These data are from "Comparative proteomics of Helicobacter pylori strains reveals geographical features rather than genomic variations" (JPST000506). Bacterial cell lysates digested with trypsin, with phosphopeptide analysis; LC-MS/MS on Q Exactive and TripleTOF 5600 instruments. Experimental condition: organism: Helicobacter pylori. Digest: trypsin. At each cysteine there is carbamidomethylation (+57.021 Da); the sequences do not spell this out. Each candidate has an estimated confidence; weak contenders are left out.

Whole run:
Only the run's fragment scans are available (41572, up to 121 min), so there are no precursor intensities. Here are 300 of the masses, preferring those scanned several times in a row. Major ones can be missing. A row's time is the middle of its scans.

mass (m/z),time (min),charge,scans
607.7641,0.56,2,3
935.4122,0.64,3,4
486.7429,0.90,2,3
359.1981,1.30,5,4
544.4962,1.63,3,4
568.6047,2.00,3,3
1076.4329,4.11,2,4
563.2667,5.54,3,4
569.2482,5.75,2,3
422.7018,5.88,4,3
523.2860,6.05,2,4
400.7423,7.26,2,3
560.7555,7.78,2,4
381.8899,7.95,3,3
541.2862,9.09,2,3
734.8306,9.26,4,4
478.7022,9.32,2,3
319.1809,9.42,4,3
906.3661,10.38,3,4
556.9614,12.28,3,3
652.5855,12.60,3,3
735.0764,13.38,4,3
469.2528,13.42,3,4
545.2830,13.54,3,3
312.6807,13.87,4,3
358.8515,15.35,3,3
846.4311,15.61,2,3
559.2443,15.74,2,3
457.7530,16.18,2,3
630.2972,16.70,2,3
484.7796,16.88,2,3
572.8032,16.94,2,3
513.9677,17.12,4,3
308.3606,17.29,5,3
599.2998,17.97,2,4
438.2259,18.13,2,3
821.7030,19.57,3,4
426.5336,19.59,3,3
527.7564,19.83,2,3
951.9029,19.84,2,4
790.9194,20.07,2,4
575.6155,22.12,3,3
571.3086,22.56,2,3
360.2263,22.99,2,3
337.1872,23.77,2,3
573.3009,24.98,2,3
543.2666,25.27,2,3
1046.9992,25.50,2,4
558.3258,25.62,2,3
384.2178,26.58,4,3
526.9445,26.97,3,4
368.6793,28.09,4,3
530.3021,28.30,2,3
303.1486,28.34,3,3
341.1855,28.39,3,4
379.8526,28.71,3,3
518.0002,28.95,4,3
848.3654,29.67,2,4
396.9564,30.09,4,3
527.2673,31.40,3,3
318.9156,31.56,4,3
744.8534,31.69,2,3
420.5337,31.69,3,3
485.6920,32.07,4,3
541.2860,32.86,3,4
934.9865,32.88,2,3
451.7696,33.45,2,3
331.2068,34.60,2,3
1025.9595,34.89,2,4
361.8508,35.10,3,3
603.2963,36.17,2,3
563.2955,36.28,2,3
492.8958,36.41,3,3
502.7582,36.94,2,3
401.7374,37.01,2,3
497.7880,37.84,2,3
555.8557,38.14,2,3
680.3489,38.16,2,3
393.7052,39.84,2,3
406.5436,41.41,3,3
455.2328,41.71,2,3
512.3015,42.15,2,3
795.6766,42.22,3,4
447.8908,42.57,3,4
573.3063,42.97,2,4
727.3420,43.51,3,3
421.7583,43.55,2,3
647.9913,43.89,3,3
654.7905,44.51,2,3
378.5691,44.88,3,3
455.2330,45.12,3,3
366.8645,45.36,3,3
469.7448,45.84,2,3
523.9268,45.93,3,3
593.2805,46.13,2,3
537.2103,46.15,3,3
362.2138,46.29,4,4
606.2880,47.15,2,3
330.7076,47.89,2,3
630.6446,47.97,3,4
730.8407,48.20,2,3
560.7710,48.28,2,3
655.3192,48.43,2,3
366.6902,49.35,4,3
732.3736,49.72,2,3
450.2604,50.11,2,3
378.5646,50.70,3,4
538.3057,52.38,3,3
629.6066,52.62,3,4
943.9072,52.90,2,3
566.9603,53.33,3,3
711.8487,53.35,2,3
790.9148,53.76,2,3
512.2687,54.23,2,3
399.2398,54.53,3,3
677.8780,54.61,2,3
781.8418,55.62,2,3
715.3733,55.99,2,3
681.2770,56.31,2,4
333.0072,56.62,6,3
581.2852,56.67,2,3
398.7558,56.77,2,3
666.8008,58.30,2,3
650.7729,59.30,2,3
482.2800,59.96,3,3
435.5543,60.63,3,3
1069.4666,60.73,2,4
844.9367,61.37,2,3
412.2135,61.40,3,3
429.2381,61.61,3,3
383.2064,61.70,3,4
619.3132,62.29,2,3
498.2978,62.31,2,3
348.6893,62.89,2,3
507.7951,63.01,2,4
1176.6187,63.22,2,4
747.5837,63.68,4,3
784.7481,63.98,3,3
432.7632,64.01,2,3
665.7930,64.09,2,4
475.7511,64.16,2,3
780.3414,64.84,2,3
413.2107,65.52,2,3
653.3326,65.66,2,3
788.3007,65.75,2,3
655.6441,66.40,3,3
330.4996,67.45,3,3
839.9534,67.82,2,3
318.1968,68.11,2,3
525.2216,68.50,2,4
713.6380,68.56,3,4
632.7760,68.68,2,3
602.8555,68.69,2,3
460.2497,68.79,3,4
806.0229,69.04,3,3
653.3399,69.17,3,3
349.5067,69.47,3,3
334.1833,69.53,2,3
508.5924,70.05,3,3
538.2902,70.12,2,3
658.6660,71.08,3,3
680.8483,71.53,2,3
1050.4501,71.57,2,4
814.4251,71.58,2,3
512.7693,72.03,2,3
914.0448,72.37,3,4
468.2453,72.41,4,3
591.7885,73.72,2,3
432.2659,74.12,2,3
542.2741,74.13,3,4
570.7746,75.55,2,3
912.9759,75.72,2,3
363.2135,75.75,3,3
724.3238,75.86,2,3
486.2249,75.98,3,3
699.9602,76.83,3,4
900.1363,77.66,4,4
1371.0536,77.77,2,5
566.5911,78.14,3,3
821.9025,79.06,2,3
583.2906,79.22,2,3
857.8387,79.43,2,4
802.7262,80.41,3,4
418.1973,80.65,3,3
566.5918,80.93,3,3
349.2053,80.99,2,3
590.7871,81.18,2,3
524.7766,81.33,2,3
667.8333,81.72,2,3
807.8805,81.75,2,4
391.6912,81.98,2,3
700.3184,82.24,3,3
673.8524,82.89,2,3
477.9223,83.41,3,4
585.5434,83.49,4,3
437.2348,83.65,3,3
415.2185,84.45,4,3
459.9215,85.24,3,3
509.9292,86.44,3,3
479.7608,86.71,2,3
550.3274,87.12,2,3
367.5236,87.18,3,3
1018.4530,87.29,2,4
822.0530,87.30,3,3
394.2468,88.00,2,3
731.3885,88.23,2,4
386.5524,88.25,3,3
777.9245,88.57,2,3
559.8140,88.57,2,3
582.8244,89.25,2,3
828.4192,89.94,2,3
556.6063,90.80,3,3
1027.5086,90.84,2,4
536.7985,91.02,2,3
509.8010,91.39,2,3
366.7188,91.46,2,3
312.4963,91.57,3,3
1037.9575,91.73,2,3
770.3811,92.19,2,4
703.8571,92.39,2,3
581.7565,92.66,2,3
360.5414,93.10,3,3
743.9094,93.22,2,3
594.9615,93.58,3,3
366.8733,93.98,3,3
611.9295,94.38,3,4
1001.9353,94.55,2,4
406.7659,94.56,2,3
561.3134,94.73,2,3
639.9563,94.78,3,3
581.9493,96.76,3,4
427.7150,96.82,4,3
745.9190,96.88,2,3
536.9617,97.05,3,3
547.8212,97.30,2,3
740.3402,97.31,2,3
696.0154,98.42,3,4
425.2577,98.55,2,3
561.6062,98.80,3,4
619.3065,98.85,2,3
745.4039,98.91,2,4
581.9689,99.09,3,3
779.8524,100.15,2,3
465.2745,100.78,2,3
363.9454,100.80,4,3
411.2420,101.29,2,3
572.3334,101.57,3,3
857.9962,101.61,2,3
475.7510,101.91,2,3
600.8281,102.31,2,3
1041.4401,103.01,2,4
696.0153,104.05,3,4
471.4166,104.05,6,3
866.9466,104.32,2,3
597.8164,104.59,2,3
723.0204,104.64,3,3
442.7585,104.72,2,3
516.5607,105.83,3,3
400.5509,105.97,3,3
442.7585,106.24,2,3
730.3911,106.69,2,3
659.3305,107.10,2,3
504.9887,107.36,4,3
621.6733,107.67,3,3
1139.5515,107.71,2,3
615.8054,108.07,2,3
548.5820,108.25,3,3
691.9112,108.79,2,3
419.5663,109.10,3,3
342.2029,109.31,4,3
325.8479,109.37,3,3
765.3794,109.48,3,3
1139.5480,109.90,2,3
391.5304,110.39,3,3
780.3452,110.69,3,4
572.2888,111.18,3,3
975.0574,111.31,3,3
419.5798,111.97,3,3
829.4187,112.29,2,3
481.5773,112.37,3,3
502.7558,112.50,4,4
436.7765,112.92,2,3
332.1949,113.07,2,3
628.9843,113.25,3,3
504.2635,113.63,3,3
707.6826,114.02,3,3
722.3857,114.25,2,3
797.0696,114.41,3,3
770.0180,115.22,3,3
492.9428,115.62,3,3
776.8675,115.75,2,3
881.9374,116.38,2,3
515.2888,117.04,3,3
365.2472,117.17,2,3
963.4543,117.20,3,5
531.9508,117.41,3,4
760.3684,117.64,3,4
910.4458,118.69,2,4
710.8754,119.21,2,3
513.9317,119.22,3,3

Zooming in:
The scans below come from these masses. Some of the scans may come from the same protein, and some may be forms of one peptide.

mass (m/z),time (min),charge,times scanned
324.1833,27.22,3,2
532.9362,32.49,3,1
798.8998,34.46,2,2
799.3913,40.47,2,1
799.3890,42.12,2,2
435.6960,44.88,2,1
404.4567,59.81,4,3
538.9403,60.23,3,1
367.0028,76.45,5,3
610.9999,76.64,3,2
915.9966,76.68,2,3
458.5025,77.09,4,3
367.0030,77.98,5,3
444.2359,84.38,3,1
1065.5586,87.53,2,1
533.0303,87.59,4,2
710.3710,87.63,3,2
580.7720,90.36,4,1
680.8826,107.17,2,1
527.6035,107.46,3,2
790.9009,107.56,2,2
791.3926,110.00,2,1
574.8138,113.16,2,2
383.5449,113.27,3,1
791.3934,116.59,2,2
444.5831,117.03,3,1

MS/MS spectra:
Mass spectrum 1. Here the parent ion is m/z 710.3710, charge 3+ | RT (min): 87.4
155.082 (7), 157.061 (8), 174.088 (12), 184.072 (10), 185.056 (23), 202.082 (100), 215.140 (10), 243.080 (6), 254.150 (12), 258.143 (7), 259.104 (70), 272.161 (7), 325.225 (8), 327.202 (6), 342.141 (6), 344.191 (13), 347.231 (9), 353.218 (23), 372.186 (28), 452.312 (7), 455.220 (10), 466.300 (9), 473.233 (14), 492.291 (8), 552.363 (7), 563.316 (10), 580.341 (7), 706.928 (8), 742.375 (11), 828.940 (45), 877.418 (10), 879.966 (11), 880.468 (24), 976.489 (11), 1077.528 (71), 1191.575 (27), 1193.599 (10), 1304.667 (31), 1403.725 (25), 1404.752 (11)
Match: NSGITPGVVLNPHTHEESIK, about even; NSGITPGVVLNPHTHEESLK, about even
These differ only by I and L, which have the same mass.
Protein: Ribulose-phosphate 3-epimerase (rpe, A0AAW9KDT8)
Fragment annotation, assuming the first:
| m/z | ion |
|---|---|
| 347.231 | y3 |
| 742.375 | y6 |
| 1077.528 | y9 |
| 1191.575 | y10 |
| 1304.667 | y11 |
| 1403.725 | y12 |
| 828.940 | y15++ |
| 202.082 | b2 |
| 259.104 | b3 |
| 372.186 | b4 |
| 473.233 | b5 |
| 184.072 | b2-H2O |
| 185.056 | b2-NH3 |
| 455.220 | b5-H2O |
| 174.088 | a2 |
| 344.191 | a4 |
| 155.082 | int PG |
| 215.140 | int IT |
| 254.150 | int PGV |
| 258.143 | int SGI |
| 272.161 | int GIT |
| 327.202 | int VLN |
| 353.218 | int PGVV |
| 466.300 | int PGVVL |
| 580.341 | int PGVVLN |

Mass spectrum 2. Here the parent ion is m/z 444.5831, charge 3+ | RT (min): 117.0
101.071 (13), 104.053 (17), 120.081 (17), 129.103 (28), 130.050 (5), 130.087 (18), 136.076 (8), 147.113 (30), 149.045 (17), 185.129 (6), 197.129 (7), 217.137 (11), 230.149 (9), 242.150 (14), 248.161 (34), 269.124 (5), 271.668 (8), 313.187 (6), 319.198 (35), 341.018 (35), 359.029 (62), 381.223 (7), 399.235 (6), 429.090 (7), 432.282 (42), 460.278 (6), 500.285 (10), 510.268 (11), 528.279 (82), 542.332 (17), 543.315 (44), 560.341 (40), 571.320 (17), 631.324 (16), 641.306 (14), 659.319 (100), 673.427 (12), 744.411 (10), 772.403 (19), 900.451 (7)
Match: ERLEMIQLATK, almost certain
Protein: a variant or close relative of Phosphopantetheine adenylyltransferase (coaD, A0AAE7PD06)
Fragment annotation:
| m/z | ion |
|---|---|
| 147.113 | y1 |
| 248.161 | y2 |
| 319.198 | y3 |
| 432.282 | y4 |
| 560.341 | y5 |
| 673.427 | y6 |
| 399.235 | b3 |
| 528.279 | b4 |
| 659.319 | b5 |
| 772.403 | b6 |
| 129.103 | y1-H2O |
| 130.087 | y1-NH3 |
| 230.149 | y2-H2O |
| 542.332 | y5-H2O |
| 543.315 | y5-NH3 |
| 271.668 | y5-H2O++ |
| 269.124 | b2-NH3 |
| 381.223 | b3-H2O |
| 510.268 | b4-H2O |
| 641.306 | b5-H2O |
| 500.285 | a4 |
| 631.324 | a5 |
| 744.411 | a6 |
| 185.129 | int LA |
| 242.150 | int IQ |
| 313.187 | int QLA |
| 101.071 | imm Q |
| 104.053 | imm M |

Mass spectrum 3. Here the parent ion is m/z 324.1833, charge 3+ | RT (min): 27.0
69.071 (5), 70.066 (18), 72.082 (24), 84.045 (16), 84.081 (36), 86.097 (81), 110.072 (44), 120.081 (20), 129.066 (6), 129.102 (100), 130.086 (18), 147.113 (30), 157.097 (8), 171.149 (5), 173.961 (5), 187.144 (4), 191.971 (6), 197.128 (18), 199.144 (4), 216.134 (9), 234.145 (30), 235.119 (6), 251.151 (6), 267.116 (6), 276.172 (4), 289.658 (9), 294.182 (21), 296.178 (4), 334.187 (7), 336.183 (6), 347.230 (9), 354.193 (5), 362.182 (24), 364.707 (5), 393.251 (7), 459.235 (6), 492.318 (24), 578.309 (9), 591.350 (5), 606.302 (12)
Match: EIHPFISK, almost certain
Protein: Phosphopantetheine adenylyltransferase (coaD, A0AAE7PD06)
Fragment annotation:
| m/z | ion |
|---|---|
| 147.113 | y1 |
| 234.145 | y2 |
| 347.230 | y3 |
| 591.350 | y5 |
| 296.178 | y5++ |
| 364.707 | y6++ |
| 129.102 | y1-H2O |
| 130.086 | y1-NH3 |
| 216.134 | y2-H2O |
| 362.182 | b3-H2O |
| 459.235 | b4-H2O |
| 606.302 | b5-H2O |
| 235.119 | int HP |
| 251.151 | int IH |
| 70.066 | imm P |
| 84.045 | imm E-H2O |
| 84.081 | imm K-NH3 |
| 86.097 | imm L/I |
| 110.072 | imm H |
| 120.081 | imm F |

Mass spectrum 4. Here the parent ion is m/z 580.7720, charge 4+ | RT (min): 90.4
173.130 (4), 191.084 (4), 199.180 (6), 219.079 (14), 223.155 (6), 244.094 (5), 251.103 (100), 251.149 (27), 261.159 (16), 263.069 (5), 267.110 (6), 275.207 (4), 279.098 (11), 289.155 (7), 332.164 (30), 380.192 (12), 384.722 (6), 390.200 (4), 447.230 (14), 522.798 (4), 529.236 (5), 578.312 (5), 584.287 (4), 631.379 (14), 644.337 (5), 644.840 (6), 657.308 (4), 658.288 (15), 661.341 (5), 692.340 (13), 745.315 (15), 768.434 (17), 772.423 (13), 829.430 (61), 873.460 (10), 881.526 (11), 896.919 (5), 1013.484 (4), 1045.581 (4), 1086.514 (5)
Match: DYLHESCQNEYLHNELKK, almost certain
Protein: Uncharacterized protein (B0X64_06140, A0A0B2DWU9)
Fragment annotation:
| m/z | ion |
|---|---|
| 275.207 | y2 |
| 631.379 | y5 |
| 768.434 | y6 |
| 384.722 | y6++ |
| 881.526 | y7 |
| 522.798 | y8++ |
| 644.337 | y10++ |
| 279.098 | b2 |
| 529.236 | b4 |
| 658.288 | b5 |
| 745.315 | b6 |
| 578.312 | y9-H2O++ |
| 251.103 | a2 |
| 223.155 | int LH-CO |
| 244.094 | int NE |
| 251.149 | int LH |
| 267.110 | int HE |
| 380.192 | int LHE |
| 644.840 | y10++ M+1 |

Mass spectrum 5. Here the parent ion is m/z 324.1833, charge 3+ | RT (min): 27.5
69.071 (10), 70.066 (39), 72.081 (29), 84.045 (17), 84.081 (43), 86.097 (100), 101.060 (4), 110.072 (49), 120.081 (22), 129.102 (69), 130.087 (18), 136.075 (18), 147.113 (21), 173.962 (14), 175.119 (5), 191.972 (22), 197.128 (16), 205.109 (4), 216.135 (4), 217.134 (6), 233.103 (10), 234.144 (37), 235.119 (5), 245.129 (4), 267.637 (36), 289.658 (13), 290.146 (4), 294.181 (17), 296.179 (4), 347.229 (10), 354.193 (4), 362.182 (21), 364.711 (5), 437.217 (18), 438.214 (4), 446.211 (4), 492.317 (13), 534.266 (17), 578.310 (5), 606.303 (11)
Same precursor as scan 3. Shared peaks include that scan's y1, y2, y3, y5++ and y6++.
Match: EIHPFISK, almost certain
Protein: Phosphopantetheine adenylyltransferase (coaD, A0AAE7PD06)
Fragment annotation:
| m/z | ion |
|---|---|
| 147.113 | y1 |
| 234.144 | y2 |
| 347.229 | y3 |
| 296.179 | y5++ |
| 364.711 | y6++ |
| 129.102 | y1-H2O |
| 130.087 | y1-NH3 |
| 216.135 | y2-H2O |
| 362.182 | b3-H2O |
| 606.303 | b5-H2O |
| 217.134 | int PF-CO |
| 235.119 | int HP |
| 245.129 | int PF |
| 70.066 | imm P |
| 84.045 | imm E-H2O |
| 84.081 | imm K-NH3 |
| 86.097 | imm L/I |
| 110.072 | imm H |
| 120.081 | imm F |

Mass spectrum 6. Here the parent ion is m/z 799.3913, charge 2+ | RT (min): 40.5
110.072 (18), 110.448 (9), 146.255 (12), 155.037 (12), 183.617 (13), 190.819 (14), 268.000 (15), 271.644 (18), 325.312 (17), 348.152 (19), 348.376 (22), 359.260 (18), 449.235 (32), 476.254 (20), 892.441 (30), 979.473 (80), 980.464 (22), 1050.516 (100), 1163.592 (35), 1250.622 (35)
Match: VTM(ox)SLASINTN(deam)SNTK, more likely than not; VTM(ox)SLASIN(deam)TNSNTK, less likely
These differ only in where the modification sits.
Protein: Energy transducer TonB (BIZ48_04430, A0A1Q9J920)
Fragment annotation, assuming the first:
| m/z | ion |
|---|---|
| 449.235 | y4 |
| 892.441 | y8 |
| 979.473 | y9 |
| 1050.516 | y10 |
| 1163.592 | y11 |
| 1250.622 | y12 |
| 348.152 | b3 |

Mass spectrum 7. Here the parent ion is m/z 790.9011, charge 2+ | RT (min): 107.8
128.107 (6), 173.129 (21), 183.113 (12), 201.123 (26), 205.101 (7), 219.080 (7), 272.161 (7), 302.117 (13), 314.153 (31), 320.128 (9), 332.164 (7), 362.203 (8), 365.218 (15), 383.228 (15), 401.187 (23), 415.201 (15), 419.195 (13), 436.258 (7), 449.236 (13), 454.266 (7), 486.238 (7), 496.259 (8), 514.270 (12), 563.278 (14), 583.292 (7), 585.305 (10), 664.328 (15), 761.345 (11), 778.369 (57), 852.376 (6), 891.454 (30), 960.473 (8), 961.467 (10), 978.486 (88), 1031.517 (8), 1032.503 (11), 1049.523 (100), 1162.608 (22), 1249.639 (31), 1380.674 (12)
Match: VTMSLASINTNSNTK, almost certain
Protein: Energy transducer TonB (BIZ48_04430, A0A1Q9J920)
Fragment annotation:
| m/z | ion |
|---|---|
| 362.203 | y3 |
| 449.236 | y4 |
| 563.278 | y5 |
| 664.328 | y6 |
| 778.369 | y7 |
| 891.454 | y8 |
| 978.486 | y9 |
| 1049.523 | y10 |
| 1162.608 | y11 |
| 1249.639 | y12 |
| 1380.674 | y13 |
| 201.123 | b2 |
| 332.164 | b3 |
| 419.195 | b4 |
| 761.345 | y7-NH3 |
| 960.473 | y9-H2O |
| 961.467 | y9-NH3 |
| 1031.517 | y10-H2O |
| 1032.503 | y10-NH3 |
| 183.113 | b2-H2O |
| 314.153 | b3-H2O |
| 401.187 | b4-H2O |
| 514.270 | b5-H2O |
| 585.305 | b6-H2O |
| 173.129 | a2 |
| 219.080 | int MS |
| 272.161 | int SLA |
| 302.117 | int TMS-H2O |
| 320.128 | int TMS |

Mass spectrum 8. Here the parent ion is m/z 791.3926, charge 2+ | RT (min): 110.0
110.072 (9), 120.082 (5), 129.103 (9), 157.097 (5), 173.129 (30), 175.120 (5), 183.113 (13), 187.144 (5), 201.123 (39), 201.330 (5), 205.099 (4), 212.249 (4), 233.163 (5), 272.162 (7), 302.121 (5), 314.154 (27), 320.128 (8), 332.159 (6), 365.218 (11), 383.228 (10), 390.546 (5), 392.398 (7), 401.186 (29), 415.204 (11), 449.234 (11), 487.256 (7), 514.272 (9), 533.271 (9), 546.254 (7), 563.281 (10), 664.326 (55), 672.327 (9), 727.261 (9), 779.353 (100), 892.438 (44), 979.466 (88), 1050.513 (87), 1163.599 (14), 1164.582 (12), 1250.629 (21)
Relative to scan 7, this peptide measures about 0.98 Da heavier. Recurring here: scan 7's b2, b3, y4, y5 and y6. Moved by the same mass: scan 7's y7 to 779.353, y8 to 892.438, y9 to 979.466, y10 to 1050.513, y11 to 1163.599.
Match: VTMSLASIN(deam)TNSNTK, almost certain
Protein: Energy transducer TonB (BIZ48_04430, A0A1Q9J920)
Fragment annotation:
| m/z | ion |
|---|---|
| 449.234 | y4 |
| 563.281 | y5 |
| 664.326 | y6 |
| 779.353 | y7 |
| 892.438 | y8 |
| 979.466 | y9 |
| 1050.513 | y10 |
| 1163.599 | y11 |
| 1250.629 | y12 |
| 201.123 | b2 |
| 332.159 | b3 |
| 129.103 | y1-H2O |
| 546.254 | y5-NH3 |
| 183.113 | b2-H2O |
| 314.154 | b3-H2O |
| 401.186 | b4-H2O |
| 514.272 | b5-H2O |
| 672.327 | b7-H2O |
| 173.129 | a2 |
| 272.162 | int SLA |
| 320.128 | int TMS |

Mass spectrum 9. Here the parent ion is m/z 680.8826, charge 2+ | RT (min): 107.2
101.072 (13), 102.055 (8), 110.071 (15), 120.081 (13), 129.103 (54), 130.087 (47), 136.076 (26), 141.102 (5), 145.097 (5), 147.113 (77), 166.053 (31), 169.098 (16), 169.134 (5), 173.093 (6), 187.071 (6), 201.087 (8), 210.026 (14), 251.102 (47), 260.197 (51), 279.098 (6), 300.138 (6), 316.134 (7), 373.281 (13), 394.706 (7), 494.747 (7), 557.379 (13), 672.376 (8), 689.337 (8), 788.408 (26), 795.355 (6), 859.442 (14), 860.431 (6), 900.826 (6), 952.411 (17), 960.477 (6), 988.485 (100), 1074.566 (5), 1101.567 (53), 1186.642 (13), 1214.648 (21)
Match: REFQAGVAEIIK, almost certain
Protein: 3-dehydroquinate synthase (aroB, P56081)
Fragment annotation:
| m/z | ion |
|---|---|
| 147.113 | y1 |
| 260.197 | y2 |
| 373.281 | y3 |
| 689.337 | b6 |
| 788.408 | b7 |
| 394.706 | b7++ |
| 859.442 | b8 |
| 988.485 | b9 |
| 494.747 | b9++ |
| 1101.567 | b10 |
| 1214.648 | b11 |
| 129.103 | y1-H2O |
| 130.087 | y1-NH3 |
| 1186.642 | y11-H2O |
| 672.376 | parent-NH3++ |
| 173.093 | int AE-CO |
| 201.087 | int AE |
| 101.072 | imm Q |
| 102.055 | imm E |
| 120.081 | imm F |

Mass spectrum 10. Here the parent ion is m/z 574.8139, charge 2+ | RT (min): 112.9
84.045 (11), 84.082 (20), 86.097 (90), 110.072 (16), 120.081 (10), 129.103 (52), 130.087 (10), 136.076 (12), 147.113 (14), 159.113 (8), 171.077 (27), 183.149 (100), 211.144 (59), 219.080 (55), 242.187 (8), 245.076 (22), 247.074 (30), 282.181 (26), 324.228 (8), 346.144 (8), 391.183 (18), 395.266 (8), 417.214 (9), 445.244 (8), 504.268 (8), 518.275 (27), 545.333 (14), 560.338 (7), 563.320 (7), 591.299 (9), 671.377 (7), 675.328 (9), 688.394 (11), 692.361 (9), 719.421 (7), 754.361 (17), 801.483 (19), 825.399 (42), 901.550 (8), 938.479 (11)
Match: IPIAYSLKED, almost certain
Protein: Energy transducer TonB (BIZ48_04430, A0A1Q9J920)
Fragment annotation:
| m/z | ion |
|---|---|
| 391.183 | y3 |
| 504.268 | y4 |
| 591.299 | y5 |
| 754.361 | y6 |
| 825.399 | y7 |
| 938.479 | y8 |
| 518.275 | y9++ |
| 211.144 | b2 |
| 324.228 | b3 |
| 395.266 | b4 |
| 245.076 | y2-H2O |
| 183.149 | a2 |
| 242.187 | int LK |
| 282.181 | int PIA |
| 445.244 | int PIAY |
| 84.045 | imm E-H2O |
| 84.082 | imm K-NH3 |
| 86.097 | imm L/I |
| 136.076 | imm Y |
Apparently also in the isolation window: DMVLQNSVIK [z=2] - y1 147.113, b2 247.074, b3 346.144, y5 560.338, y6 688.394, y7 801.483

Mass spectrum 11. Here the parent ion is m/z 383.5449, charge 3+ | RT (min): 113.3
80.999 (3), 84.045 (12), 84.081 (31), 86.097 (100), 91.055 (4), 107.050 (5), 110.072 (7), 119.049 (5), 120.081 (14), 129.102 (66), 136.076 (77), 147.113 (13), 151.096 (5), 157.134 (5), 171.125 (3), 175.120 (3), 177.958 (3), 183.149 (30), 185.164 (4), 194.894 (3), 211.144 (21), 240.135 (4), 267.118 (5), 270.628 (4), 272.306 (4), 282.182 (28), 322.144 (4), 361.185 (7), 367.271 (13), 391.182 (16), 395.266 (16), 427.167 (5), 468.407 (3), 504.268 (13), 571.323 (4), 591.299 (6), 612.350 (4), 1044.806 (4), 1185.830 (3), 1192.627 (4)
Same neutral mass as scan 10, in a different charge state and at about the same time. Recurring here: scan 10's b2, b4, y3, y4 and y5.
Match: IPIAYSLKED, almost certain
Protein: Energy transducer TonB (BIZ48_04430, A0A1Q9J920)
Fragment annotation:
| m/z | ion |
|---|---|
| 391.182 | y3 |
| 504.268 | y4 |
| 591.299 | y5 |
| 211.144 | b2 |
| 395.266 | b4 |
| 183.149 | a2 |
| 367.271 | a4 |
| 282.182 | int PIA |
| 84.045 | imm E-H2O |
| 84.081 | imm K-NH3 |
| 86.097 | imm L/I |
| 136.076 | imm Y |

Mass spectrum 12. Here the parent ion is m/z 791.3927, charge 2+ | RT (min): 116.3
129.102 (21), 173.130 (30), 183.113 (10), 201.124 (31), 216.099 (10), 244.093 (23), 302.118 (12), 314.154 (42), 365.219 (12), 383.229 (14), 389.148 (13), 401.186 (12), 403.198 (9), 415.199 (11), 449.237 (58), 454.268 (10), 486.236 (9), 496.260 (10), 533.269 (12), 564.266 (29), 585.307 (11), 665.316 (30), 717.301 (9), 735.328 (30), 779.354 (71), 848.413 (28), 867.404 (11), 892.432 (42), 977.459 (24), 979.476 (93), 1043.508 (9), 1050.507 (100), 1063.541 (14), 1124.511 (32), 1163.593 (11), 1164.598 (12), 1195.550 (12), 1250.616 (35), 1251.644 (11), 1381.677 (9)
Same precursor as scan 8, but 6 min later. A modification may sit on another residue here, which would move the fragments between the two sites. The peaks in common include scan 8's b2, y4, y7, y8, y9, y10, y11 and y12.
Match: VTMSLASINTN(deam)SNTK, almost certain
Protein: Energy transducer TonB (BIZ48_04430, A0A1Q9J920)
Fragment annotation:
| m/z | ion |
|---|---|
| 449.237 | y4 |
| 564.266 | y5 |
| 665.316 | y6 |
| 779.354 | y7 |
| 892.432 | y8 |
| 979.476 | y9 |
| 1050.507 | y10 |
| 1163.593 | y11 |
| 1250.616 | y12 |
| 1381.677 | y13 |
| 201.124 | b2 |
| 129.102 | y1-H2O |
| 183.113 | b2-H2O |
| 314.154 | b3-H2O |
| 401.186 | b4-H2O |
| 585.307 | b6-H2O |
| 173.130 | a2 |
| 216.099 | int NT |
| 1164.598 | y11 M+1 |

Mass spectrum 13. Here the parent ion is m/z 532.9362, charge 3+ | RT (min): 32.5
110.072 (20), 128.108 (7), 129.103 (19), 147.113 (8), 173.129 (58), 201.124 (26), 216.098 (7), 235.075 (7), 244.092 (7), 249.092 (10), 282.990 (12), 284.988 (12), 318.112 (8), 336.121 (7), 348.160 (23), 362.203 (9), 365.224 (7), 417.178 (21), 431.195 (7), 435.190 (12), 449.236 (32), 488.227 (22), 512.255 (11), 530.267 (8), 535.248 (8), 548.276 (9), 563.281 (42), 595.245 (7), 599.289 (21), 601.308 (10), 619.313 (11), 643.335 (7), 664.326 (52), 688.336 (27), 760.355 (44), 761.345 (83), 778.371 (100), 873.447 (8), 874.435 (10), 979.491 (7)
Compared with scan 7, this peptide measures about 16.00 Da heavier. Recurring here: that scan's b2, y3, y4, y5, y6 and y7. Moved by the same mass: scan 7's b3 to 348.160, b4 to 435.190.
Match: VTM(ox)SLASINTNSNTK, almost certain
Protein: Energy transducer TonB (BIZ48_04430, A0A1Q9J920)
Fragment annotation:
| m/z | ion |
|---|---|
| 147.113 | y1 |
| 362.203 | y3 |
| 449.236 | y4 |
| 563.281 | y5 |
| 664.326 | y6 |
| 778.371 | y7 |
| 201.124 | b2 |
| 348.160 | b3 |
| 435.190 | b4 |
| 548.276 | b5 |
| 619.313 | b6 |
| 129.103 | y1-H2O |
| 760.355 | y7-H2O |
| 761.345 | y7-NH3 |
| 873.447 | y8-H2O |
| 874.435 | y8-NH3 |
| 417.178 | b4-H2O |
| 530.267 | b5-H2O |
| 601.308 | b6-H2O |
| 688.336 | b7-H2O |
| 173.129 | a2 |
| 216.098 | int NT |
| 235.075 | int M(ox)S |
| 249.092 | int TM(ox) |
| 318.112 | int TM(ox)S-H2O |
| 336.121 | int TM(ox)S |

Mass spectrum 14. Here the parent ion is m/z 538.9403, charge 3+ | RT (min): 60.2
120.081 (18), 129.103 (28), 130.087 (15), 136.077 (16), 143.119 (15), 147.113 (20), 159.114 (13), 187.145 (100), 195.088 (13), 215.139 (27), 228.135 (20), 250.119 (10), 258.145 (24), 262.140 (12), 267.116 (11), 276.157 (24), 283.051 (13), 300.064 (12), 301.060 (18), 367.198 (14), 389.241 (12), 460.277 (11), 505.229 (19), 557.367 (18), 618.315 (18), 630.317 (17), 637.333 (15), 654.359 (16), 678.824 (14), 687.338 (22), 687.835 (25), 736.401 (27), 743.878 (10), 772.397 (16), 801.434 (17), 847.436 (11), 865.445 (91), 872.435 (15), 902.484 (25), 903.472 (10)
Match: AGLNYGHTFGHAIEK, almost certain
Protein: 3-dehydroquinate synthase (aroB, P56081)
Fragment annotation:
| m/z | ion |
|---|---|
| 147.113 | y1 |
| 276.157 | y2 |
| 389.241 | y3 |
| 460.277 | y4 |
| 654.359 | y6 |
| 801.434 | y7 |
| 902.484 | y8 |
| 630.317 | y11++ |
| 687.338 | y12++ |
| 743.878 | y13++ |
| 772.397 | y14++ |
| 129.103 | y1-H2O |
| 130.087 | y1-NH3 |
| 258.145 | y2-H2O |
| 637.333 | y6-NH3 |
| 678.824 | y12-NH3++ |
| 120.081 | imm F |
| 136.077 | imm Y |
| 687.835 | y12++ M+1 |

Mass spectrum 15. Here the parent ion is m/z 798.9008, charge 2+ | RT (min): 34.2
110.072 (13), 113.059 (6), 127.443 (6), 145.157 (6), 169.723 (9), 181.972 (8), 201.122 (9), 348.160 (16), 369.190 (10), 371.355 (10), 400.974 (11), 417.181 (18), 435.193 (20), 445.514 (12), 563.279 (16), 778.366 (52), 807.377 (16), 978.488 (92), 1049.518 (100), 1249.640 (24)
The same neutral mass as scan 13, in a different charge state, but 2 min later. The peaks in common include scan 13's b2, b3, b4, y5 and y7.
Match: VTM(ox)SLASINTNSNTK, almost certain
Protein: Energy transducer TonB (BIZ48_04430, A0A1Q9J920)
Fragment annotation:
| m/z | ion |
|---|---|
| 563.279 | y5 |
| 778.366 | y7 |
| 978.488 | y9 |
| 1049.518 | y10 |
| 1249.640 | y12 |
| 201.122 | b2 |
| 348.160 | b3 |
| 435.193 | b4 |
| 417.181 | b4-H2O |

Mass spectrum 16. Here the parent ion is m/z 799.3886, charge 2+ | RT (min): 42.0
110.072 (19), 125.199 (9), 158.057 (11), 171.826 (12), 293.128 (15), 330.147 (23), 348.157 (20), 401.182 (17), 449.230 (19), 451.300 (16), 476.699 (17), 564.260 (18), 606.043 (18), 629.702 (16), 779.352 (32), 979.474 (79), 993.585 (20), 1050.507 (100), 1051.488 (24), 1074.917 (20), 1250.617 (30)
Compared with scan 15, the neutral mass is about 0.98 Da heavier. Recurring here: that scan's b3. Moved by the same mass: that scan's y5 to 564.260, y7 to 779.352, y9 to 979.474, y10 to 1050.507, y12 to 1250.617.
Match: VTM(ox)SLASINTN(deam)SNTK, more likely than not
Protein: Energy transducer TonB (BIZ48_04430, A0A1Q9J920), if the peptide is right
Fragment annotation:
| m/z | ion |
|---|---|
| 449.230 | y4 |
| 564.260 | y5 |
| 779.352 | y7 |
| 979.474 | y9 |
| 1050.507 | y10 |
| 1250.617 | y12 |
| 348.157 | b3 |
| 330.147 | b3-H2O |

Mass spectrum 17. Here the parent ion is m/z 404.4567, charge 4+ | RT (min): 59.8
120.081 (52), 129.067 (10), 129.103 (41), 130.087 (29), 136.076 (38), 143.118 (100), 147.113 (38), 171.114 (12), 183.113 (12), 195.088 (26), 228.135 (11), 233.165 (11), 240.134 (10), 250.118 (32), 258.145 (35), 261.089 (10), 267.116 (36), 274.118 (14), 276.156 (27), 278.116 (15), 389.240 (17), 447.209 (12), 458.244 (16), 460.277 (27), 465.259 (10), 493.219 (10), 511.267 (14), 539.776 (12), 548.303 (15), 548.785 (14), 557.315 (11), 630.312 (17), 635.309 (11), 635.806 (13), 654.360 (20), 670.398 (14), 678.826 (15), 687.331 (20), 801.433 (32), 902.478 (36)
Same neutral mass as scan 14, at another charge and at about the same time. Recurring here: scan 14's y2, y3, y4, y6, y7, y8, y11++ and y12++.
Match: AGLNYGHTFGHAIEK, almost certain
Protein: 3-dehydroquinate synthase (aroB, P56081)
Fragment annotation:
| m/z | ion |
|---|---|
| 147.113 | y1 |
| 276.156 | y2 |
| 389.240 | y3 |
| 460.277 | y4 |
| 654.360 | y6 |
| 801.433 | y7 |
| 902.478 | y8 |
| 548.785 | y10++ |
| 630.312 | y11++ |
| 687.331 | y12++ |
| 129.067 | b2 |
| 129.103 | y1-H2O |
| 130.087 | y1-NH3 |
| 258.145 | y2-H2O |
| 511.267 | y9-H2O++ |
| 539.776 | y10-H2O++ |
| 678.826 | y12-NH3++ |
| 143.118 | int GL-CO |
| 171.114 | int GL |
| 195.088 | int GH |
| 228.135 | int LN |
| 250.118 | int NY-CO |
| 278.116 | int NY |
| 120.081 | imm F |
| 136.076 | imm Y |

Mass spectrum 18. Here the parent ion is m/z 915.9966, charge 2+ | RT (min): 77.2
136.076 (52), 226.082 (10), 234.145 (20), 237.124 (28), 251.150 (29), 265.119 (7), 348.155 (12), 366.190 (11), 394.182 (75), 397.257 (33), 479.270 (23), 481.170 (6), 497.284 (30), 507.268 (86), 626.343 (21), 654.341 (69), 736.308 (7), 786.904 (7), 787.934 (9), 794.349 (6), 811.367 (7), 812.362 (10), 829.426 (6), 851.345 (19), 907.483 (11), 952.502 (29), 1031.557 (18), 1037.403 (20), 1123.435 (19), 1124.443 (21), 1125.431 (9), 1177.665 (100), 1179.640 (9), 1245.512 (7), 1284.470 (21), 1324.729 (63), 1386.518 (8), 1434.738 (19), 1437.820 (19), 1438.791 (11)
Match: NAAHLFPKPEETVHLK, highly likely
Protein: Energy transducer TonB (BIZ48_04430, A0A1Q9J920)
Fragment annotation:
| m/z | ion |
|---|---|
| 397.257 | y3 |
| 952.502 | y8 |
| 1177.665 | y10 |
| 1324.729 | y11 |
| 1437.820 | y12 |
| 787.934 | y13++ |
| 394.182 | b4 |
| 507.268 | b5 |
| 654.341 | b6 |
| 1434.738 | b13 |
| 366.190 | a4 |
| 479.270 | a5 |
| 626.343 | a6 |
| 907.483 | parent-NH3++ |
| 251.150 | int HL |

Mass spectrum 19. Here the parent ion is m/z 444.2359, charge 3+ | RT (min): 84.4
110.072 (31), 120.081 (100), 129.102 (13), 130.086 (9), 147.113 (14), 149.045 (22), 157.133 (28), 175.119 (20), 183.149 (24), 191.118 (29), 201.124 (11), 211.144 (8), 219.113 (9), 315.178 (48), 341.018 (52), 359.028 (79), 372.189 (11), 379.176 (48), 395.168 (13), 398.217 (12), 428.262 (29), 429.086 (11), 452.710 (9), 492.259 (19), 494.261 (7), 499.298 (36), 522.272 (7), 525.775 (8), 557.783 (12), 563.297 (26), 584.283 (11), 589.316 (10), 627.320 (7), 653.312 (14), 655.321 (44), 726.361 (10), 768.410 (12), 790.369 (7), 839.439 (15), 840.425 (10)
Match: FLHGEAIAIGM(ox)R, almost certain
Protein: 3-dehydroquinate synthase (aroB, P56081)
Fragment annotation:
| m/z | ion |
|---|---|
| 175.119 | y1 |
| 379.176 | y3 |
| 492.259 | y4 |
| 563.297 | y5 |
| 398.217 | b3 |
| 584.283 | b5 |
| 655.321 | b6 |
| 768.410 | b7 |
| 839.439 | b8 |
| 315.178 | y3-CH4SO |
| 428.262 | y4-CH4SO |
| 499.298 | y5-CH4SO |
| 627.320 | a6 |
| 395.168 | int HGEA |
| 110.072 | imm H |
| 120.081 | imm F |

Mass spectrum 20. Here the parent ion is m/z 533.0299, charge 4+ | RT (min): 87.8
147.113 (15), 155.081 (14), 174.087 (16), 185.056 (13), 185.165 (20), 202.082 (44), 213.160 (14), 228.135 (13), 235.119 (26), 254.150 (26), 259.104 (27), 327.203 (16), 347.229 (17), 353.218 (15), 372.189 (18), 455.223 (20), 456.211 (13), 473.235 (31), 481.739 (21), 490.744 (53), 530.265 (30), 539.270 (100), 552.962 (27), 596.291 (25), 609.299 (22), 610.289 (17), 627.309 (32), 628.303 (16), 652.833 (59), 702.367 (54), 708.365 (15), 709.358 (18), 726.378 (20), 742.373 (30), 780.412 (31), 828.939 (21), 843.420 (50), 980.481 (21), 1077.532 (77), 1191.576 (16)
Match: NSGITPGVVLNPHTHEESIK, about even; NSGITPGVVLNPHTHEESLK, about even
These differ only by I and L, which have the same mass.
Protein: Ribulose-phosphate 3-epimerase (rpe, A0AAW9KDT8)
Fragment annotation, assuming the first:
| m/z | ion |
|---|---|
| 147.113 | y1 |
| 347.229 | y3 |
| 742.373 | y6 |
| 843.420 | y7 |
| 980.481 | y8 |
| 490.744 | y8++ |
| 1077.532 | y9 |
| 539.270 | y9++ |
| 1191.576 | y10 |
| 596.291 | y10++ |
| 652.833 | y11++ |
| 702.367 | y12++ |
| 780.412 | y14++ |
| 828.939 | y15++ |
| 552.962 | y15+++ |
| 202.082 | b2 |
| 259.104 | b3 |
| 372.189 | b4 |
| 473.235 | b5 |
| 627.309 | b7 |
| 726.378 | b8 |
| 481.739 | y8-H2O++ |
| 530.265 | y9-H2O++ |
| 185.056 | b2-NH3 |
| 455.223 | b5-H2O |
| 456.211 | b5-NH3 |
| 609.299 | b7-H2O |
| 708.365 | b8-H2O |
| 709.358 | b8-NH3 |
| 174.087 | a2 |
| 155.081 | int PG |
| 185.165 | int VL-CO |
| 213.160 | int VL |
| 228.135 | int LN |
| 235.119 | int PH |
| 254.150 | int PGV |
| 327.203 | int VLN |
| 353.218 | int PGVV |

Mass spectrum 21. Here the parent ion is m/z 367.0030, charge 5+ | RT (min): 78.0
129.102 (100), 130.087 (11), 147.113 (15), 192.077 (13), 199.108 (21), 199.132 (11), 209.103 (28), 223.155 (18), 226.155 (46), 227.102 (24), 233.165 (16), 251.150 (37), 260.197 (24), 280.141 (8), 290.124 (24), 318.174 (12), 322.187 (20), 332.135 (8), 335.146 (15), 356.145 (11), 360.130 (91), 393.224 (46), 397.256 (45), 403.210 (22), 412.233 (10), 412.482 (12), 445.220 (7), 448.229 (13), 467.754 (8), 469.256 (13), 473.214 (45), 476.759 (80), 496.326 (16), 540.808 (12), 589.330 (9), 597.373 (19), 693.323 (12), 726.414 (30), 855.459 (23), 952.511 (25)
Match: NAAHLFPKPEETVHLK, almost certain
Protein: Energy transducer TonB (BIZ48_04430, A0A1Q9J920)
Fragment annotation:
| m/z | ion |
|---|---|
| 147.113 | y1 |
| 260.197 | y2 |
| 397.256 | y3 |
| 199.132 | y3++ |
| 496.326 | y4 |
| 597.373 | y5 |
| 726.414 | y6 |
| 855.459 | y7 |
| 952.511 | y8 |
| 476.759 | y8++ |
| 318.174 | y8+++ |
| 540.808 | y9++ |
| 589.330 | y10++ |
| 393.224 | y10+++ |
| 129.102 | y1-H2O |
| 130.087 | y1-NH3 |
| 467.754 | y8-H2O++ |
| 280.141 | int AAH |
| 322.187 | int AHL |
| 356.145 | int PEE |
| 469.256 | int AHLF |
| 693.323 | int PEETVH |

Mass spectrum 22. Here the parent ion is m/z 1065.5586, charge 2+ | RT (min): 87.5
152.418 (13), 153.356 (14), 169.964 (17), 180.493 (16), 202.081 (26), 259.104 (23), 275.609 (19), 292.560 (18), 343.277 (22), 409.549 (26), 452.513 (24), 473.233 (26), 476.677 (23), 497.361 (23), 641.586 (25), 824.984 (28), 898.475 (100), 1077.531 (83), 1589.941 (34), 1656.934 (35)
Match: NSGITPGVVLNPHTHEESIK picked at isotope +1, less likely; NSGITPGVVLNPHTHEESLK picked at isotope +1, less likely
These differ only by I and L, which have the same mass.
Protein: Ribulose-phosphate 3-epimerase (rpe, A0AAW9KDT8), if the peptide is right
Fragment annotation, assuming the first:
| m/z | ion |
|---|---|
| 1077.531 | y9 |
| 202.081 | b2 |
| 259.104 | b3 |
| 473.233 | b5 |

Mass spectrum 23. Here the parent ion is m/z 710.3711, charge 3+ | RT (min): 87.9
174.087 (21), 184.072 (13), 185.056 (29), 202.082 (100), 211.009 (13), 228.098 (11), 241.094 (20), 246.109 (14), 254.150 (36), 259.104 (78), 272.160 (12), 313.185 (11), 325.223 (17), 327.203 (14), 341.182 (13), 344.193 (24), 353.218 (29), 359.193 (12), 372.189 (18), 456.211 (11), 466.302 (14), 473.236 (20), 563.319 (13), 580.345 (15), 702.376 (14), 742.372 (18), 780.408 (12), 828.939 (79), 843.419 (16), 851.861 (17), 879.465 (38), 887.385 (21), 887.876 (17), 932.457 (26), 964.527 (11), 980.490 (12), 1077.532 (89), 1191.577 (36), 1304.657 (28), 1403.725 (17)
Match: NSGITPGVVLNPHTHEESIK, about even; NSGITPGVVLNPHTHEESLK, about even
These differ only by I and L, which have the same mass.
Protein: Ribulose-phosphate 3-epimerase (rpe, A0AAW9KDT8)
Fragment annotation, assuming the first:
| m/z | ion |
|---|---|
| 742.372 | y6 |
| 843.419 | y7 |
| 980.490 | y8 |
| 1077.532 | y9 |
| 1191.577 | y10 |
| 1304.657 | y11 |
| 1403.725 | y12 |
| 702.376 | y12++ |
| 780.408 | y14++ |
| 828.939 | y15++ |
| 879.465 | y16++ |
| 964.527 | y18++ |
| 202.082 | b2 |
| 259.104 | b3 |
| 372.189 | b4 |
| 473.236 | b5 |
| 184.072 | b2-H2O |
| 185.056 | b2-NH3 |
| 241.094 | b3-H2O |
| 456.211 | b5-NH3 |
| 174.087 | a2 |
| 344.193 | a4 |
| 254.150 | int PGV |
| 272.160 | int GIT |
| 327.203 | int VLN |
| 353.218 | int PGVV |
| 359.193 | int SGIT |
| 466.302 | int PGVVL |
| 580.345 | int PGVVLN |

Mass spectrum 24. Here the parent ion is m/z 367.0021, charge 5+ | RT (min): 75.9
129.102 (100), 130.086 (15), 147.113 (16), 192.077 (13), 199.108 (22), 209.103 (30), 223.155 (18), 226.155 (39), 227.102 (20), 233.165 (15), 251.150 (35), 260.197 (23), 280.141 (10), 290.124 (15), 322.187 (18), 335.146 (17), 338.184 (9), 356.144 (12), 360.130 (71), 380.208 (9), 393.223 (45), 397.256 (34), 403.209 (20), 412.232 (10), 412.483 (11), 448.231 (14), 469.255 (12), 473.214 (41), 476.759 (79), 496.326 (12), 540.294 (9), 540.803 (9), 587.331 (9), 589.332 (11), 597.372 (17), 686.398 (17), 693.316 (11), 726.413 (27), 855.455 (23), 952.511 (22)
Same precursor as scan 21, but 2 min earlier. Recurring here: that scan's y5, y6, y7, y8, y8++, y9++, y10++ and y10+++.
Match: NAAHLFPKPEETVHLK, highly likely; SAAYLFPKPEETVHLK picked at isotope +1, less likely
More than one peptide fits the precursor and some of the fragments.
Protein: Energy transducer TonB (BIZ48_04430, A0A1Q9J920)
Fragment annotation, assuming the first:
| m/z | ion |
|---|---|
| 147.113 | y1 |
| 260.197 | y2 |
| 397.256 | y3 |
| 496.326 | y4 |
| 597.372 | y5 |
| 726.413 | y6 |
| 855.455 | y7 |
| 952.511 | y8 |
| 476.759 | y8++ |
| 540.803 | y9++ |
| 589.332 | y10++ |
| 393.223 | y10+++ |
| 129.102 | y1-H2O |
| 130.086 | y1-NH3 |
| 280.141 | int AAH |
| 322.187 | int AHL |
| 338.184 | int TVH |
| 356.144 | int PEE |
| 469.255 | int AHLF |
| 693.316 | int PEETVH |

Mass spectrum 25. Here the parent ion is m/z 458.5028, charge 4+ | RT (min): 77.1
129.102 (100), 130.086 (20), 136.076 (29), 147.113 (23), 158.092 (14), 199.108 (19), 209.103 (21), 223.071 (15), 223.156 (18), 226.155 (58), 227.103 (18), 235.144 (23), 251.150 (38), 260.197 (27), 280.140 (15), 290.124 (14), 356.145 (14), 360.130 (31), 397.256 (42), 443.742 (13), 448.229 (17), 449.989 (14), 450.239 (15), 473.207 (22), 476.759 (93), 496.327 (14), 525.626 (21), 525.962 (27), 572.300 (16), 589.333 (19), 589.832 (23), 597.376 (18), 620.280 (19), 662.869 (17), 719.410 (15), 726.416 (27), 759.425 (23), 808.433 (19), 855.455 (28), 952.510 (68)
Same neutral mass as scan 21, at another charge. Recurring here: scan 21's y3, y4, y5, y6, y7, y8, y8++ and y10++.
Match: NAAHLFPKPEETVHLK, almost certain
Protein: Energy transducer TonB (BIZ48_04430, A0A1Q9J920)
Fragment annotation:
| m/z | ion |
|---|---|
| 147.113 | y1 |
| 260.197 | y2 |
| 397.256 | y3 |
| 496.327 | y4 |
| 597.376 | y5 |
| 726.416 | y6 |
| 855.455 | y7 |
| 952.510 | y8 |
| 476.759 | y8++ |
| 589.333 | y10++ |
| 662.869 | y11++ |
| 719.410 | y12++ |
| 525.626 | y13+++ |
| 129.102 | y1-H2O |
| 130.086 | y1-NH3 |
| 158.092 | a2 |
| 199.108 | int PE-CO |
| 209.103 | int AH |
| 223.156 | int HL-CO |
| 226.155 | int PK |
| 227.103 | int PE |
| 251.150 | int HL |
| 280.140 | int AAH |
| 356.145 | int PEE |
| 525.962 | y13+++ M+1 |
| 589.832 | y10++ M+1 |

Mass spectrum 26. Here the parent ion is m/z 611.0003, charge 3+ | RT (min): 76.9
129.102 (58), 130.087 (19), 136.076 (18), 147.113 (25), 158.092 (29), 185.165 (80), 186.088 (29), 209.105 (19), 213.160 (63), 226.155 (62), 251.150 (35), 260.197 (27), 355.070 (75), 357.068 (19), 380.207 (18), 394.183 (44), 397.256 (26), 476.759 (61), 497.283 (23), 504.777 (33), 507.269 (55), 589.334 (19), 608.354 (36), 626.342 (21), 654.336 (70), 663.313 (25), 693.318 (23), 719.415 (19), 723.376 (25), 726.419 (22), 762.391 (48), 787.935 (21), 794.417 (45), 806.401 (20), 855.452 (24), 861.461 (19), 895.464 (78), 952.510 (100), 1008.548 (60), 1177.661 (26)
Same neutral mass as scan 18, in a different charge state and at about the same time. Shared peaks include that scan's b4, b5, b6, y3, y8, y10 and y13++.
Match: NAAHLFPKPEETVHLK, almost certain
Protein: Energy transducer TonB (BIZ48_04430, A0A1Q9J920)
Fragment annotation:
| m/z | ion |
|---|---|
| 147.113 | y1 |
| 260.197 | y2 |
| 397.256 | y3 |
| 726.419 | y6 |
| 855.452 | y7 |
| 952.510 | y8 |
| 476.759 | y8++ |
| 1177.661 | y10 |
| 589.334 | y10++ |
| 719.415 | y12++ |
| 787.935 | y13++ |
| 186.088 | b2 |
| 394.183 | b4 |
| 507.269 | b5 |
| 654.336 | b6 |
| 129.102 | y1-H2O |
| 130.087 | y1-NH3 |
| 158.092 | a2 |
| 626.342 | a6 |
| 209.105 | int AH |
| 226.155 | int PK |
| 251.150 | int HL |
| 693.318 | int PEETVH |

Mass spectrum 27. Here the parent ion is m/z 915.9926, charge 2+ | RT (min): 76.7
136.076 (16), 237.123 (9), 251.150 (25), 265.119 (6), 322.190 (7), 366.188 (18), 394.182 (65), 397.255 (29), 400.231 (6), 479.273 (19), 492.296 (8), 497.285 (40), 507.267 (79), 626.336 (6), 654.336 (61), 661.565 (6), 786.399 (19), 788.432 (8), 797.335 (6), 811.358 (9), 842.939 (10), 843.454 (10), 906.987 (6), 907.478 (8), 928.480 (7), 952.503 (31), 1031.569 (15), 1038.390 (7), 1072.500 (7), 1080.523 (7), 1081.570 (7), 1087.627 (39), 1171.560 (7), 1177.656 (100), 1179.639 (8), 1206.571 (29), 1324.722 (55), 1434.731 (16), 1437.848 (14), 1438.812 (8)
The same precursor as scan 18. The peaks in common include that scan's b4, b5, b6, b13, y3, y8, y10 and y11.
Match: NAAHLFPKPEETVHLK, highly likely
Protein: Energy transducer TonB (BIZ48_04430, A0A1Q9J920)
Fragment annotation:
| m/z | ion |
|---|---|
| 397.255 | y3 |
| 952.503 | y8 |
| 1177.656 | y10 |
| 1324.722 | y11 |
| 394.182 | b4 |
| 507.267 | b5 |
| 654.336 | b6 |
| 1434.731 | b13 |
| 786.399 | b14++ |
| 842.939 | b15++ |
| 366.188 | a4 |
| 479.273 | a5 |
| 626.336 | a6 |
| 906.987 | parent-H2O++ |
| 907.478 | parent-NH3++ |
| 251.150 | int HL |

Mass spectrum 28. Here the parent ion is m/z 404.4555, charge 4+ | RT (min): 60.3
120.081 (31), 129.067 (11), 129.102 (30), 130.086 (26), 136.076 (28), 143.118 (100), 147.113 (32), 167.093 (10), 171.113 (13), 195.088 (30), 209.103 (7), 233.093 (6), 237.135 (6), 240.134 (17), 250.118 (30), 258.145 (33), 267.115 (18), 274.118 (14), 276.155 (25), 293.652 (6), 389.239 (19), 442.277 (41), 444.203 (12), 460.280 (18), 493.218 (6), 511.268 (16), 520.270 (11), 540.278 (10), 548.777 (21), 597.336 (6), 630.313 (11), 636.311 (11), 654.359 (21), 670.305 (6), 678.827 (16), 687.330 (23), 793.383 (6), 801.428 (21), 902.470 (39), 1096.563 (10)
Same precursor as scan 17. Recurring here: that scan's y3, y4, y6, y7, y8, y10++, y11++ and y12++.
Match: AGLNYGHTFGHAIEK, almost certain
Protein: 3-dehydroquinate synthase (aroB, P56081)
Fragment annotation:
| m/z | ion |
|---|---|
| 147.113 | y1 |
| 276.155 | y2 |
| 389.239 | y3 |
| 460.280 | y4 |
| 597.336 | y5 |
| 654.359 | y6 |
| 801.428 | y7 |
| 902.470 | y8 |
| 520.270 | y9++ |
| 1096.563 | y10 |
| 548.777 | y10++ |
| 630.313 | y11++ |
| 687.330 | y12++ |
| 129.067 | b2 |
| 129.102 | y1-H2O |
| 130.086 | y1-NH3 |
| 258.145 | y2-H2O |
| 511.268 | y9-H2O++ |
| 678.827 | y12-NH3++ |
| 143.118 | int GL-CO |
| 167.093 | int GH-CO |
| 171.113 | int GL |
| 195.088 | int GH |
| 209.103 | int HA |
| 120.081 | imm F |
| 136.076 | imm Y |

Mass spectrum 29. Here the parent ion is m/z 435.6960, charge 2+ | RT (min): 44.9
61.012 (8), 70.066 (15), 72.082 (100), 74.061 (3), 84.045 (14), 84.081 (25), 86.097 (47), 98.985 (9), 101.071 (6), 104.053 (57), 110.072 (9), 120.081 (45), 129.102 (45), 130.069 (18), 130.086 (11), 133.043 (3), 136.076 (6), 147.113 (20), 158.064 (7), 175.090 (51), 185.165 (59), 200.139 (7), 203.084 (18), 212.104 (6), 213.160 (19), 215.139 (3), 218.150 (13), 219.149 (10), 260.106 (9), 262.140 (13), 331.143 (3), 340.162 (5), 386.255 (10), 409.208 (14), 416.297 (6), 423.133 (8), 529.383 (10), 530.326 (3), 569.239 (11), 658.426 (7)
Match: MAVCFDK, almost certain
Protein: 3-dehydroquinate synthase (aroB, P56081)
Fragment annotation:
| m/z | ion |
|---|---|
| 147.113 | y1 |
| 262.140 | y2 |
| 409.208 | y3 |
| 569.239 | y4 |
| 203.084 | b2 |
| 129.102 | y1-H2O |
| 130.086 | y1-NH3 |
| 175.090 | a2 |
| 260.106 | int VC |
| 331.143 | int AVC |
| 423.133 | int CFD |
| 72.082 | imm V |
| 84.081 | imm K-NH3 |
| 104.053 | imm M |
| 120.081 | imm F |
| 133.043 | imm C(cam) |

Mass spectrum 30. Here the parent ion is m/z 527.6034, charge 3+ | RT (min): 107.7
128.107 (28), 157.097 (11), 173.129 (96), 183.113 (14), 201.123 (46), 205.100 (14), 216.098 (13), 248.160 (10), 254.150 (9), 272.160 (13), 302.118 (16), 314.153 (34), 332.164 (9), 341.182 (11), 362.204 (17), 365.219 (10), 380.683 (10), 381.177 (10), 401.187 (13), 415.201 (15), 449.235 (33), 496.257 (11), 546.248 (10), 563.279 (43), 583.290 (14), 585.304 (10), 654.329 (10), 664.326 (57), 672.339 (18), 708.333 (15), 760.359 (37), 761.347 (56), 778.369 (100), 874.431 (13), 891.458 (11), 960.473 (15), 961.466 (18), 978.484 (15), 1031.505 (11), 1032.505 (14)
The same neutral mass as scan 7, at another charge and at about the same time. Shared peaks include scan 7's b3, y3, y4, y5, y6, y7, y8 and y9.
Match: VTMSLASINTNSNTK, almost certain
Protein: Energy transducer TonB (BIZ48_04430, A0A1Q9J920)
Fragment annotation:
| m/z | ion |
|---|---|
| 248.160 | y2 |
| 362.204 | y3 |
| 449.235 | y4 |
| 563.279 | y5 |
| 664.326 | y6 |
| 778.369 | y7 |
| 891.458 | y8 |
| 978.484 | y9 |
| 201.123 | b2 |
| 332.164 | b3 |
| 546.248 | y5-NH3 |
| 760.359 | y7-H2O |
| 761.347 | y7-NH3 |
| 380.683 | y7-H2O++ |
| 381.177 | y7-NH3++ |
| 874.431 | y8-NH3 |
| 960.473 | y9-H2O |
| 961.466 | y9-NH3 |
| 1031.505 | y10-H2O |
| 1032.505 | y10-NH3 |
| 183.113 | b2-H2O |
| 314.153 | b3-H2O |
| 401.187 | b4-H2O |
| 585.304 | b6-H2O |
| 672.339 | b7-H2O |
| 173.129 | a2 |
| 216.098 | int NT |
| 254.150 | int SLA-H2O |
| 272.160 | int SLA |

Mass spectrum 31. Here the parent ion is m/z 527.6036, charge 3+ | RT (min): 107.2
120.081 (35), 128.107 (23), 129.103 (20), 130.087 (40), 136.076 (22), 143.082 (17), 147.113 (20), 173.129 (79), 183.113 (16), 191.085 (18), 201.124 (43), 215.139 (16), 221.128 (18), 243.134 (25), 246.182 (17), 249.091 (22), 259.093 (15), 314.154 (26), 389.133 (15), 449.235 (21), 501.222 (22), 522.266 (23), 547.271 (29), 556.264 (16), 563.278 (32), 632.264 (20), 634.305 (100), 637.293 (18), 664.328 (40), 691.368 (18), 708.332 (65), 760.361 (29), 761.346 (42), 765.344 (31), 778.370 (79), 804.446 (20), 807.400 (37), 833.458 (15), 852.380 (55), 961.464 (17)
The same precursor as scan 30. Recurring here: that scan's b2, y4, y5, y6 and y7.
Match: VTMSLASINTNSNTK, highly likely
Protein: Energy transducer TonB (BIZ48_04430, A0A1Q9J920)
Fragment annotation:
| m/z | ion |
|---|---|
| 147.113 | y1 |
| 449.235 | y4 |
| 563.278 | y5 |
| 664.328 | y6 |
| 778.370 | y7 |
| 201.124 | b2 |
| 129.103 | y1-H2O |
| 130.087 | y1-NH3 |
| 760.361 | y7-H2O |
| 761.346 | y7-NH3 |
| 961.464 | y9-NH3 |
| 183.113 | b2-H2O |
| 314.154 | b3-H2O |
| 173.129 | a2 |
Apparently also in the isolation window: LEEEMVSMSGDEVK [z=3] - b2 243.134, y2 246.182, b4 501.222, y5 547.271, b5 632.264, y6 634.305, y7 765.344, y8 852.380

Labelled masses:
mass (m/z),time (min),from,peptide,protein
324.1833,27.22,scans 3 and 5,EIHPFISK,coaD
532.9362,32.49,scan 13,VTM(ox)SLASINTNSNTK,Energy transducer TonB (A0A1Q9J920)
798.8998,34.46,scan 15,VTM(ox)SLASINTNSNTK,Energy transducer TonB (A0A1Q9J920)
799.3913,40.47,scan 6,VTM(ox)SLASINTN(deam)SNTK (site uncertain),Energy transducer TonB (A0A1Q9J920)
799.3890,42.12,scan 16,VTM(ox)SLASINTN(deam)SNTK (uncertain),"Energy transducer TonB (A0A1Q9J920), if the peptide is right"
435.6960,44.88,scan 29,MAVCFDK,aroB
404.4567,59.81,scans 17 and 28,AGLNYGHTFGHAIEK,aroB
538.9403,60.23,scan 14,AGLNYGHTFGHAIEK,aroB
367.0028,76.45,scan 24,NAAHLFPKPEETVHLK,Energy transducer TonB (A0A1Q9J920)
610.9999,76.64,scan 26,NAAHLFPKPEETVHLK,Energy transducer TonB (A0A1Q9J920)
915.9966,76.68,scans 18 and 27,NAAHLFPKPEETVHLK,Energy transducer TonB (A0A1Q9J920)
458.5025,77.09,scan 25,NAAHLFPKPEETVHLK,Energy transducer TonB (A0A1Q9J920)
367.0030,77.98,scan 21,NAAHLFPKPEETVHLK,Energy transducer TonB (A0A1Q9J920)
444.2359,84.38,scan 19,FLHGEAIAIGM(ox)R,aroB
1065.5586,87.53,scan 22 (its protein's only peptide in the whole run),NSGITPGVVLNPHTHEESIK picked at isotope +1 (only a guess),"rpe, if the peptide is right (rests on one peptide)"
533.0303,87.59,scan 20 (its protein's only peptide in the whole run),NSGITPGVVLNPHTHEESIK (I or L uncertain),rpe (rests on one peptide)
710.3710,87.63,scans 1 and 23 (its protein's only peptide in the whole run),NSGITPGVVLNPHTHEESIK (I or L uncertain),rpe (rests on one peptide)
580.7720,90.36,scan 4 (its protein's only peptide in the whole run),DYLHESCQNEYLHNELKK,Uncharacterized protein (A0A0B2DWU9) (rests on one peptide)
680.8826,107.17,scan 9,REFQAGVAEIIK,aroB
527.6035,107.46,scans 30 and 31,VTMSLASINTNSNTK,Energy transducer TonB (A0A1Q9J920)
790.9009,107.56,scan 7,VTMSLASINTNSNTK,Energy transducer TonB (A0A1Q9J920)
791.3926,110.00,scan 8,VTMSLASIN(deam)TNSNTK,Energy transducer TonB (A0A1Q9J920)
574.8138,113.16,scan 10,IPIAYSLKED,Energy transducer TonB (A0A1Q9J920)
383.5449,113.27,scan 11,IPIAYSLKED,Energy transducer TonB (A0A1Q9J920)
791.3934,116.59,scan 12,VTMSLASINTN(deam)SNTK,Energy transducer TonB (A0A1Q9J920)
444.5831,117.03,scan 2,ERLEMIQLATK,a variant or close relative of coaD

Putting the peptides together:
- Scans 2, 3 and 5: 2 peptides of Phosphopantetheine adenylyltransferase (coaD, A0AAE7PD06) or of its close relatives.
- Scans 6, 7, 8, 10, 11, 12, 13, 15, 18, 21, 24, 25, 26, 27, 30 and 31: 3 peptides of Energy transducer TonB (BIZ48_04430, A0A1Q9J920). These scans cover residues 51-65 and 261-286 of its 286 residues. Scan 16 may belong here too.
- Scans 9, 14, 17, 19, 28 and 29: 4 peptides of 3-dehydroquinate synthase (aroB, P56081). These scans cover residues 166-184, 225-239 and 246-257 of its 343 residues.